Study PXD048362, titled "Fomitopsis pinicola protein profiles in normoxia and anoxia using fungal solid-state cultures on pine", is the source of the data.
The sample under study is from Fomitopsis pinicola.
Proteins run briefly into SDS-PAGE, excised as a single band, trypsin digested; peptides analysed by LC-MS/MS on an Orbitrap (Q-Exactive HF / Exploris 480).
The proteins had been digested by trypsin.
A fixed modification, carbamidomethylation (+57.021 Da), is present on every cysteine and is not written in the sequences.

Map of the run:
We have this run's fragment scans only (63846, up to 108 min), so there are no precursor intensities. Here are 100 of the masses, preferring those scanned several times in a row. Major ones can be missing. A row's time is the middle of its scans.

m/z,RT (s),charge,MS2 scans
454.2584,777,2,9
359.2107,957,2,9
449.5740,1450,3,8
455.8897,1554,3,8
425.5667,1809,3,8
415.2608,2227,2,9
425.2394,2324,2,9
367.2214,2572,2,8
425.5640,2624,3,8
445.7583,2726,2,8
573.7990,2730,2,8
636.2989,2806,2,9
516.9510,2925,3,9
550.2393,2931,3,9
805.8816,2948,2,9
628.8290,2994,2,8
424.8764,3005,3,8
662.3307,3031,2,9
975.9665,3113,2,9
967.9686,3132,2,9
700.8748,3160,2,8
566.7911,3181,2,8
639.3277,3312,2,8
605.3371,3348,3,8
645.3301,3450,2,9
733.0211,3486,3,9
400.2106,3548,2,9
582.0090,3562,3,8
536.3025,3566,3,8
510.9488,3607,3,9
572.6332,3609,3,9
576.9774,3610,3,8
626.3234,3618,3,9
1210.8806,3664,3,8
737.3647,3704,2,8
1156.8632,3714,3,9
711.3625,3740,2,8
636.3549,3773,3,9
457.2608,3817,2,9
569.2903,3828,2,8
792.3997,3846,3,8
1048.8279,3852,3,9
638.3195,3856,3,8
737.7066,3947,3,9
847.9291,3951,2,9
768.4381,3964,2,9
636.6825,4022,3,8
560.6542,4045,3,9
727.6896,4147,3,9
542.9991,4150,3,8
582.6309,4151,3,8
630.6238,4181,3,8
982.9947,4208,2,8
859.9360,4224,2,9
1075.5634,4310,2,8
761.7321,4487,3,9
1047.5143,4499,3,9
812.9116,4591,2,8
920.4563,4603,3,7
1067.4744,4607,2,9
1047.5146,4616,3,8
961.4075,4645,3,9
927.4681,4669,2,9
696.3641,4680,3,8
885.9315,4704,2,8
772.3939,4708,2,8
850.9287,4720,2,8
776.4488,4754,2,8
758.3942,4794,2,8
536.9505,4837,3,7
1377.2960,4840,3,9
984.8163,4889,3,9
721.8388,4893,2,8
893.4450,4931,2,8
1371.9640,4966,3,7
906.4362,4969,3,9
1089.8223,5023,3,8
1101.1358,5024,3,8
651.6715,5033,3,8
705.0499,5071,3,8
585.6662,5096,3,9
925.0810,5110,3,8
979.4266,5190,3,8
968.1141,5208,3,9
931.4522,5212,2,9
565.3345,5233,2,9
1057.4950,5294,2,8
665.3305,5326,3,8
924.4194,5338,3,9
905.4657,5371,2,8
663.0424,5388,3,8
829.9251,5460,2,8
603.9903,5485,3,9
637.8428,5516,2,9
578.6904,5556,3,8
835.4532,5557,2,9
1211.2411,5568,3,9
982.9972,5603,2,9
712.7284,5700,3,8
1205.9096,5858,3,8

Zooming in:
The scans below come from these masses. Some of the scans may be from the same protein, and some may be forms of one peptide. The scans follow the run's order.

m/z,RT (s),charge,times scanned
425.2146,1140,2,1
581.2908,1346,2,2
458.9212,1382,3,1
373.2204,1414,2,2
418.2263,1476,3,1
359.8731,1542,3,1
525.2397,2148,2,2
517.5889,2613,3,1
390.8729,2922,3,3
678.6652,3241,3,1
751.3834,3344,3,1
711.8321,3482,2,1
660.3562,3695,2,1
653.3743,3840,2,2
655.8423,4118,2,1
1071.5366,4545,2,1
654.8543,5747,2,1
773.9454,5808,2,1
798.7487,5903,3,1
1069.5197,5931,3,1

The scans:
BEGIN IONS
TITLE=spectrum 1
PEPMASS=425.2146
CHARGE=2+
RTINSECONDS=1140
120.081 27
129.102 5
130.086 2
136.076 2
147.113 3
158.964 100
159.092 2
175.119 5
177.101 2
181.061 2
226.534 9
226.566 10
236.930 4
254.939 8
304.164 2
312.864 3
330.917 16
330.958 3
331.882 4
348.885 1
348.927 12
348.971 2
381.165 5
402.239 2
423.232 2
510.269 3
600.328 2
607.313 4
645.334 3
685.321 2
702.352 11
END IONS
Identified fragments: [(120.08, "imm F"), (175.12, "y1"), (177.10, "a2"), (402.24, "y3"), (645.33, "y5"), (685.32, "y6-NH3"), (702.35, "y6")]
Candidate sequences:
- FGNENIR, probability 0.75
Protein: Mitochondrial glyco protein (FOMPIDRAFT_1024698, S8E4I2, Fomitopsis schrenkii), if the peptide is right

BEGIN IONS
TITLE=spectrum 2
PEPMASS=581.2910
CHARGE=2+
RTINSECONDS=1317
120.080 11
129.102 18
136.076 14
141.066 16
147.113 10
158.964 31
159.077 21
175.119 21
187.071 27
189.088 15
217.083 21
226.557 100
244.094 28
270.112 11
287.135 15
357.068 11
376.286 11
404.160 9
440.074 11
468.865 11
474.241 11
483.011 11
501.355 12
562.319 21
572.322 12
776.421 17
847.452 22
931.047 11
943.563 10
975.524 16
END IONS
Identified fragments: [(129.10, "y1-H2O"), (147.11, "y1"), (159.08, "a2"), (187.07, "b2"), (244.09, "b3"), (562.32, "y5"), (776.42, "y7"), (847.45, "y8")]
Candidate sequences:
- GEGAADVSLSQK, probability 0.99
Protein: Mitochondrial glyco protein (FOMPIDRAFT_1024698, S8E4I2, Fomitopsis schrenkii)

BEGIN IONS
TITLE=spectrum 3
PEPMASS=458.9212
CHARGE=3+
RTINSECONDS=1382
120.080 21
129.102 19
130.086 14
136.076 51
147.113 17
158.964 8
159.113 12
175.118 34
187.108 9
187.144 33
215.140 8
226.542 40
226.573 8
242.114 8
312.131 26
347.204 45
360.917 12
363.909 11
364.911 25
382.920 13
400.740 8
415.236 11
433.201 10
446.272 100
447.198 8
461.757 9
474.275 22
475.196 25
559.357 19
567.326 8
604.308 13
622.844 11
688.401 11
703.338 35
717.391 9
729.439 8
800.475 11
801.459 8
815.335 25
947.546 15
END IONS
Identified fragments: [(120.08, "imm F"), (129.10, "y1-H2O"), (130.09, "y1-NH3"), (147.11, "y1"), (242.11, "b2"), (400.74, "y7++"), (474.28, "y8++"), (567.33, "y10++"), (622.84, "y11-NH3++"), (729.44, "y6"), (800.48, "y7"), (947.55, "y8")]
Candidate sequences:
- [Acetyl]-AQSVFASRPNKK, probability 0.90
Protein: Phosphomannomutase (FOMPIDRAFT_1060049, S8E8F7, Fomitopsis schrenkii)

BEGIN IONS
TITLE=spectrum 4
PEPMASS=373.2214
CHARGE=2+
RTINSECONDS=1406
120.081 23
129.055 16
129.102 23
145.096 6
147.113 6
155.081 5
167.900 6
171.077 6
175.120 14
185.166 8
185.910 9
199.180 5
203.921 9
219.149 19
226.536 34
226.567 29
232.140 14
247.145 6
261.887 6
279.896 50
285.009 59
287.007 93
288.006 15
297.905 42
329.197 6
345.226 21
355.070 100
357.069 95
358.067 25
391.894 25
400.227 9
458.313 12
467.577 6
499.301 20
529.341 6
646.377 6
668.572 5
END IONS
Identified fragments: [(120.08, "imm F"), (175.12, "y1"), (219.15, "a2"), (232.14, "y2"), (247.15, "b2"), (329.20, "y3"), (400.23, "y4"), (499.30, "y5"), (646.38, "y6")]
Candidate sequences:
- VFVAPGR, probability 0.90
Protein: histidinol-phosphate transaminase (FOMPIDRAFT_1031985, S8F700, Fomitopsis schrenkii)

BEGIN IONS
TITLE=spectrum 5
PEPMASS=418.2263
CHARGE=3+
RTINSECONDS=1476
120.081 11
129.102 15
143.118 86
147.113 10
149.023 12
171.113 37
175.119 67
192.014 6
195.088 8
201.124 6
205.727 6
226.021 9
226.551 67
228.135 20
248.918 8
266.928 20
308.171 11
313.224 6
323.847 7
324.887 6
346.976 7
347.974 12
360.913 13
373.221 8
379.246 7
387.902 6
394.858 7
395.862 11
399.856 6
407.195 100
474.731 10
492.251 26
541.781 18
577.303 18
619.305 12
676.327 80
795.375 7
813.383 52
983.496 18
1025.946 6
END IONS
Identified fragments: [(143.12, "a2"), (171.11, "b2"), (175.12, "y1"), (195.09, "int(HG)"), (228.14, "int(AVG)"), (308.17, "int(GIH)"), (407.20, "y7++"), (492.25, "y9++"), (541.78, "y10++"), (577.30, "y11++"), (619.31, "y5"), (676.33, "y6"), (795.38, "y7-H2O"), (813.38, "y7"), (983.50, "y9")]
Candidate sequences:
- VAVGIHGSDIER, probability 0.99
Protein: Ribonucleoside-diphosphate reductase (FOMPIDRAFT_1130215, S8FDH0, Fomitopsis schrenkii)

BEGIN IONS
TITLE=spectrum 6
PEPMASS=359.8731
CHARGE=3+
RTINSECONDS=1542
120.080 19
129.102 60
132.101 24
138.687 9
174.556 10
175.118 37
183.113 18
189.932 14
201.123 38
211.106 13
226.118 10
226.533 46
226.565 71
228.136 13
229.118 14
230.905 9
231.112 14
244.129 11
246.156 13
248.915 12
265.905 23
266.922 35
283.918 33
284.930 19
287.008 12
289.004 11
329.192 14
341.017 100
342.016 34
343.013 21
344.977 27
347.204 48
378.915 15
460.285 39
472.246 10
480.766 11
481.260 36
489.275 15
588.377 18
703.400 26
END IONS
Identified fragments: [(120.08, "imm F"), (175.12, "y1"), (211.11, "b2-NH3"), (228.14, "b2"), (246.16, "y2"), (329.19, "y3-H2O"), (347.20, "y3"), (460.29, "y4"), (480.77, "y8-H2O++"), (481.26, "y8-NH3++"), (588.38, "y5"), (703.40, "y6")]
Candidate sequences:
- VQFDKITAR, probability 0.99
Protein: Ribonucleoside-diphosphate reductase (FOMPIDRAFT_1130215, S8FDH0, Fomitopsis schrenkii)

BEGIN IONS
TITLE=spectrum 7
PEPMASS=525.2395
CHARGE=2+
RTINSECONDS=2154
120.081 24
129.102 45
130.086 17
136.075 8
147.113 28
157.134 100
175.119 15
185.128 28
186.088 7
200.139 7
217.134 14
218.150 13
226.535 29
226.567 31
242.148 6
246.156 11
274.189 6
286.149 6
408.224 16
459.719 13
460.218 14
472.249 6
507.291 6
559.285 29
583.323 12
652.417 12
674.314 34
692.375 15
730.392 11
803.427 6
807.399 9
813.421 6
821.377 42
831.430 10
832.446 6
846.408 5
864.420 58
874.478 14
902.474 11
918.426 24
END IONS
Identified fragments: [(120.08, "imm F"), (175.12, "y1"), (246.16, "y2"), (459.72, "y8++"), (460.22, "y8++ 13C"), (472.25, "y4"), (559.29, "y5"), (674.31, "y6"), (821.38, "y7"), (918.43, "y8")]
Candidate sequences:
- MPFDSPEAR, probability 0.99
Protein: Ribonucleoside-diphosphate reductase (FOMPIDRAFT_1130215, S8FDH0, Fomitopsis schrenkii)
Likely also present: ALGDGQVNFK (2+, m/z 524.78): y1 147.11, b2 185.13, b3 242.15, y3 408.22, y4 507.29, y6 692.38, y7 807.40, y8 864.42

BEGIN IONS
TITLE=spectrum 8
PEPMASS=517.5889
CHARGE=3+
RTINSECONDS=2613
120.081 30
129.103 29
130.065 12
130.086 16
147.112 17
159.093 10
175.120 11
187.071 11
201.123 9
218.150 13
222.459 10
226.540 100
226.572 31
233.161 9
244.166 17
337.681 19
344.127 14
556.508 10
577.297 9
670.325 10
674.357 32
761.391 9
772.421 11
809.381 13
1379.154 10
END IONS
Identified fragments: [(129.10, "y1-H2O"), (130.09, "y1-NH3"), (147.11, "y1"), (159.09, "imm W"), (201.12, "y2-NH3"), (218.15, "y2"), (337.68, "y6++"), (344.13, "int(PMD)"), (577.30, "y5"), (674.36, "y6"), (761.39, "y7")]
Candidate sequences:
- KGTSWETSPMDIAK, probability 0.90
Protein: Probable threonine--tRNA ligase, cytoplasmic (DAEQUDRAFT_733762, A0A165KRL3, Daedalea quercina)

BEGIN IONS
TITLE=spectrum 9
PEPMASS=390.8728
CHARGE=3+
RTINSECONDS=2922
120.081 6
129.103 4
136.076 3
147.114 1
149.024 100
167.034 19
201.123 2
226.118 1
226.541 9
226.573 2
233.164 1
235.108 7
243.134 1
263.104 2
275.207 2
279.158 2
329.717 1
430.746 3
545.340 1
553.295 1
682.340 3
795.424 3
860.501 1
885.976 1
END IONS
Identified fragments: [(120.08, "imm F"), (129.10, "y1-H2O"), (136.08, "imm Y"), (147.11, "y1"), (201.12, "a2"), (275.21, "y2"), (553.30, "y4"), (682.34, "y5"), (795.42, "y6")]
Candidate sequences:
- LDFLEYDKK, probability 0.90
Protein: Phosphomannomutase (FOMPIDRAFT_1060049, S8E8F7, Fomitopsis schrenkii)

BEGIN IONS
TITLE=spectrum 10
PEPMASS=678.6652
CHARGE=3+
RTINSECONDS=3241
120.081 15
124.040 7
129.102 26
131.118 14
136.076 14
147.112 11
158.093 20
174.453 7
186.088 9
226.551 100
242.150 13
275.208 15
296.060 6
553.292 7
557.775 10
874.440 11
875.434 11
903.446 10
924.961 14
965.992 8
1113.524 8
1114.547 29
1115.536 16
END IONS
Compared with scan 9, the neutral mass is about 863.38 Da heavier. Recurring here: that scan's y1, y2 and y4.
Identified fragments: [(120.08, "imm F"), (129.10, "y1-H2O"), (136.08, "imm Y"), (147.11, "y1"), (158.09, "a2"), (186.09, "b2"), (275.21, "y2"), (553.29, "y4"), (874.44, "y13++"), (924.96, "y14++")]
Candidate sequences:
- NATYEERLDFLEYDKK, probability 0.90
Protein: Phosphomannomutase (FOMPIDRAFT_1060049, S8E8F7, Fomitopsis schrenkii)

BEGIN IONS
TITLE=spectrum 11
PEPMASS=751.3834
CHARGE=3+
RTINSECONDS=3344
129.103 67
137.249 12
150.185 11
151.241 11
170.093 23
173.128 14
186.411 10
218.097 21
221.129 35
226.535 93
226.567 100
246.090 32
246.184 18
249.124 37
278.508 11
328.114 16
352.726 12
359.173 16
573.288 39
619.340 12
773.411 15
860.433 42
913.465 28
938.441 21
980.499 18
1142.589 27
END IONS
Identified fragments: [(129.10, "y1-H2O"), (218.10, "a2"), (246.09, "b2"), (246.18, "y2"), (328.11, "int(PDD)"), (359.17, "b3"), (573.29, "y5"), (773.41, "y7"), (860.43, "y8"), (938.44, "b9")]
Candidate sequences:
- NMIIANHGSVQNISSIPDDVK, probability 0.90
Protein: Ribonucleoside-diphosphate reductase (FOMPIDRAFT_1130215, S8FDH0, Fomitopsis schrenkii)

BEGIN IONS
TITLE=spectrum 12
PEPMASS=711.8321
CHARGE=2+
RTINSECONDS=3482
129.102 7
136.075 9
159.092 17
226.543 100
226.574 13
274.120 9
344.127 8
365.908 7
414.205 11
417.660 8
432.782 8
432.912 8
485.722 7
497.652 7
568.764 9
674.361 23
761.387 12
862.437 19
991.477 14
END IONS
Identified fragments: [(129.10, "y1-H2O"), (159.09, "imm W"), (344.13, "int(PMD)"), (674.36, "y6"), (761.39, "y7"), (862.44, "y8"), (991.48, "y9")]
Candidate sequences:
- GTSWETSPMDIAK, probability 0.90
Protein: Probable threonine--tRNA ligase, cytoplasmic (DAEQUDRAFT_733762, A0A165KRL3, Daedalea quercina)

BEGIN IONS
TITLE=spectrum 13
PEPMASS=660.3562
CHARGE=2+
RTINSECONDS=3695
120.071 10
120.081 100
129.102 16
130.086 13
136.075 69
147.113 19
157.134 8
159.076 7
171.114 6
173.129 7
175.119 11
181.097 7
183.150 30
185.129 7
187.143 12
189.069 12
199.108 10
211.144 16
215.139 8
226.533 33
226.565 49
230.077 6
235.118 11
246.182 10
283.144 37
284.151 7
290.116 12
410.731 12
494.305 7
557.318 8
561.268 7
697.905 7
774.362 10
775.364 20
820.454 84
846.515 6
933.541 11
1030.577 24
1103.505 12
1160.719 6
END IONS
Identified fragments: [(120.08, "imm F"), (129.10, "y1-H2O"), (130.09, "y1-NH3"), (147.11, "y1"), (159.08, "int(GT)"), (171.11, "int(TP-CO)"), (181.10, "int(TP-H2O)"), (183.15, "int(PL-CO)"), (189.07, "b2"), (199.11, "int(TP)"), (211.14, "int(PL)"), (290.12, "b3"), (410.73, "y7++"), (557.32, "y10-H2O++"), (561.27, "int(PTQSF)"), (820.45, "y7"), (933.54, "y8")]
Candidate sequences:
- MGTPLPTQSFIK, probability 0.99
Protein: Phosphomannomutase (FOMPIDRAFT_1060049, S8E8F7, Fomitopsis schrenkii)

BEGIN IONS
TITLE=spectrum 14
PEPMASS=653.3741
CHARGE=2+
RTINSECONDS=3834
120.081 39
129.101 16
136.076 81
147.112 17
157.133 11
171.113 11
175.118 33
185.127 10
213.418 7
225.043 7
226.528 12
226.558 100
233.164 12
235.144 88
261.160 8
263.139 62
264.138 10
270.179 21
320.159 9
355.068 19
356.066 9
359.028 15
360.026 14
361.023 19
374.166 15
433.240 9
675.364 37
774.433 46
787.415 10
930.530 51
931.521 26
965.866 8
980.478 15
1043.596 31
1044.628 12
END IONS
Identified fragments: [(129.10, "y1-H2O"), (136.08, "imm Y"), (147.11, "y1"), (171.11, "int(IG)"), (235.14, "a2"), (263.14, "b2"), (270.18, "int(VIG)"), (433.24, "b4"), (675.36, "y7"), (774.43, "y8"), (930.53, "y10"), (1043.60, "y11")]
Candidate sequences:
- YVIGVVGGSDLVK, probability 0.99
Protein: Phosphomannomutase (FOMPIDRAFT_1060049, S8E8F7, Fomitopsis schrenkii)

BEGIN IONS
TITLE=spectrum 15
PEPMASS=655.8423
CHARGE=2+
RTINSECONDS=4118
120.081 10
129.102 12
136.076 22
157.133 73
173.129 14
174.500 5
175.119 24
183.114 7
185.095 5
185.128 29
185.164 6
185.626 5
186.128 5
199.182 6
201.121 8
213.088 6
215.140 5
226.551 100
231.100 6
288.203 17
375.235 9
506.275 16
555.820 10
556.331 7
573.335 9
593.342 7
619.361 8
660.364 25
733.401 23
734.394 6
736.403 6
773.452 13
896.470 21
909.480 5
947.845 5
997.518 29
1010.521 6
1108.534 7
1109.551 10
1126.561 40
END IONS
Identified fragments: [(136.08, "imm Y"), (157.13, "a2"), (173.13, "int(SL-CO)"), (175.12, "y1"), (183.11, "int(SL-H2O)"), (185.13, "b2"), (201.12, "int(SL)"), (213.09, "int(ET-H2O)"), (231.10, "int(ET)"), (288.20, "y2"), (375.24, "y3"), (506.28, "y4"), (619.36, "y5"), (733.40, "y6"), (896.47, "y7"), (997.52, "y8"), (1108.53, "y9-H2O"), (1126.56, "y9")]
Candidate sequences:
- AIETYNLMSLR, probability 0.99
Protein: Ribonucleoside-diphosphate reductase (FOMPIDRAFT_1130215, S8FDH0, Fomitopsis schrenkii)
Likely also present: IQHLTPTLGTEISGIDLR (3+, m/z 655.37): y5 573.34, b5 593.34, y6 660.36, y7 773.45

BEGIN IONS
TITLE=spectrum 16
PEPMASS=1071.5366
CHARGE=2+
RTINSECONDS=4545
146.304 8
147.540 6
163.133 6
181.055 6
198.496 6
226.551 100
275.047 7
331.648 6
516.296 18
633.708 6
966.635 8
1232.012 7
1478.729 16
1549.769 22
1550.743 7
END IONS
Identified fragments: [(516.30, "y4"), (1478.73, "y14"), (1549.77, "y15")]
Candidate sequences:
- ATGSYIAGTNGYSNGIVPMLR, probability 0.60
Protein: Ribonucleoside-diphosphate reductase (FOMPIDRAFT_1130215, S8FDH0, Fomitopsis schrenkii), if the peptide is right

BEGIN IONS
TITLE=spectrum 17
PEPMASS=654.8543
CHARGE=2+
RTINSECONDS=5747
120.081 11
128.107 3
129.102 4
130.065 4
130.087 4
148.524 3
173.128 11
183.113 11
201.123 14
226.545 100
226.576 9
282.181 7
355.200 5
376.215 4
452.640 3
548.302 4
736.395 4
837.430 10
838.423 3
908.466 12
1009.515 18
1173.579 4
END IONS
Identified fragments: -
Candidate sequences: no peptide assigned

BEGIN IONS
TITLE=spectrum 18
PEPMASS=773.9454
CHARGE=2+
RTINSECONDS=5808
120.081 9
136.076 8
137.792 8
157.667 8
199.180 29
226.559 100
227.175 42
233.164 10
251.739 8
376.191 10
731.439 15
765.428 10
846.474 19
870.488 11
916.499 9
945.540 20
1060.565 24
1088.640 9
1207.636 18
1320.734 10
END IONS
Identified fragments: [(120.08, "imm F"), (199.18, "a2"), (227.18, "b2"), (376.19, "int(LFD)"), (731.44, "y7"), (765.43, "prec-NH3++"), (846.47, "y8"), (945.54, "y9"), (1060.57, "y10"), (1207.64, "y11"), (1320.73, "y12")]
Candidate sequences:
- LILFDVDGTLTLAR, probability 0.90
Protein: Phosphomannomutase (FOMPIDRAFT_1060049, S8E8F7, Fomitopsis schrenkii)

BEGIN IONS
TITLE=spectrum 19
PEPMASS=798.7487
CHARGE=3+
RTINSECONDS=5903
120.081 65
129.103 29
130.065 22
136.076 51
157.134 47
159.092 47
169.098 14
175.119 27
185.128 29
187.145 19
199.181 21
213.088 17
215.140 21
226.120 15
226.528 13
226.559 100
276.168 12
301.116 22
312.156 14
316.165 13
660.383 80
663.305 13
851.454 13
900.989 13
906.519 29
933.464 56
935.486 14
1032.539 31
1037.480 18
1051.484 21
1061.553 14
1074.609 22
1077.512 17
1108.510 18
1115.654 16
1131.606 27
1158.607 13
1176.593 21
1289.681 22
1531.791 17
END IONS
Identified fragments: [(120.08, "imm F"), (136.08, "imm Y"), (175.12, "y1"), (276.17, "y2"), (301.12, "b3"), (933.46, "y8"), (1032.54, "y9"), (1037.48, "b9"), (1131.61, "y10")]
Candidate sequences:
- NGEIAQYNFILVVGQTELETR, probability 0.90
Protein: Probable threonine--tRNA ligase, cytoplasmic (DAEQUDRAFT_733762, A0A165KRL3, Daedalea quercina)

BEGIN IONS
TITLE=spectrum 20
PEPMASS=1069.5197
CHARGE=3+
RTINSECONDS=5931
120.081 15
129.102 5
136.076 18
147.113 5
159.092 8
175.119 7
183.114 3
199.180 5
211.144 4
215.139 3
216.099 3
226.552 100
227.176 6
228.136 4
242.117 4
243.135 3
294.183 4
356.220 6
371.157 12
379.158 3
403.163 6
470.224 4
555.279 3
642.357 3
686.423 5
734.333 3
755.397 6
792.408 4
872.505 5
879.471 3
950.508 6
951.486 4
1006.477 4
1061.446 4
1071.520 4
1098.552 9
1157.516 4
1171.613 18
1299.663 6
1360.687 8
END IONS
Identified fragments: [(120.08, "imm F"), (129.10, "y1-H2O"), (136.08, "imm Y"), (147.11, "y1"), (183.11, "y3++"), (294.18, "y2"), (755.40, "b7-H2O"), (879.47, "y8"), (950.51, "y9")]
Candidate sequences:
- VTEQLTTPESVAADEFDYLFAENGLTAFK, probability 0.60
Protein: Phosphomannomutase (FOMPIDRAFT_1060049, S8E8F7, Fomitopsis schrenkii), if the peptide is right

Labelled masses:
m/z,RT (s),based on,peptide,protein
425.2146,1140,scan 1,FGNENIR (uncertain),"Mitochondrial glyco protein (S8E4I2), if the peptide is right"
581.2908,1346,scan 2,GEGAADVSLSQK,Mitochondrial glyco protein (S8E4I2)
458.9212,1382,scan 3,[Acetyl]-AQSVFASRPNKK,Phosphomannomutase (S8E8F7)
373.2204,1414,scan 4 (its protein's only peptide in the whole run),VFVAPGR,histidinol-phosphate transaminase (S8F700) (rests on one peptide)
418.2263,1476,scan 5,VAVGIHGSDIER,Ribonucleoside-diphosphate reductase (S8FDH0)
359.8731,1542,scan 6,VQFDKITAR,Ribonucleoside-diphosphate reductase (S8FDH0)
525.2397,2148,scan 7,MPFDSPEAR,Ribonucleoside-diphosphate reductase (S8FDH0)
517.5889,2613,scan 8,KGTSWETSPMDIAK,"Probable threonine--tRNA ligase, cytoplasmic (A0A165KRL3)"
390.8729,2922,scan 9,LDFLEYDKK,Phosphomannomutase (S8E8F7)
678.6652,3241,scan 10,NATYEERLDFLEYDKK,Phosphomannomutase (S8E8F7)
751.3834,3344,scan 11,NMIIANHGSVQNISSIPDDVK,Ribonucleoside-diphosphate reductase (S8FDH0)
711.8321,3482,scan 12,GTSWETSPMDIAK,"Probable threonine--tRNA ligase, cytoplasmic (A0A165KRL3)"
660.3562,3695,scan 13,MGTPLPTQSFIK,Phosphomannomutase (S8E8F7)
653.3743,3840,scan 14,YVIGVVGGSDLVK,Phosphomannomutase (S8E8F7)
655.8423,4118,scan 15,AIETYNLMSLR,Ribonucleoside-diphosphate reductase (S8FDH0)
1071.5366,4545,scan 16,ATGSYIAGTNGYSNGIVPMLR (uncertain),"Ribonucleoside-diphosphate reductase (S8FDH0), if the peptide is right"
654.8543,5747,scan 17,unlabelled,-
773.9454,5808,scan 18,LILFDVDGTLTLAR,Phosphomannomutase (S8E8F7)
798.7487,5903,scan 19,NGEIAQYNFILVVGQTELETR,"Probable threonine--tRNA ligase, cytoplasmic (A0A165KRL3)"
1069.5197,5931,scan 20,VTEQLTTPESVAADEFDYLFAENGLTAFK (uncertain),"Phosphomannomutase (S8E8F7), if the peptide is right"

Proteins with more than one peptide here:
- Scans 3, 9, 10, 13, 14 and 18: 6 peptides of Phosphomannomutase (FOMPIDRAFT_1060049, S8E8F7, Fomitopsis schrenkii). These scans cover residues 2-27, 45-57, 87-98 and 144-159 of its 259 residues. Scan 20 may belong here too.
- Scans 5, 6, 7, 11 and 15: 5 peptides of Ribonucleoside-diphosphate reductase (FOMPIDRAFT_1130215, S8FDH0, Fomitopsis schrenkii). These scans cover residues 14-22, 175-197, 517-525 and 657-677 of its 870 residues. Scan 16 may belong here too.
- Scans 8, 12 and 19: 3 peptides of Probable threonine--tRNA ligase, cytoplasmic (DAEQUDRAFT_733762, A0A165KRL3, Daedalea quercina). These scans cover residues 91-104 and 666-686 of its 728 residues.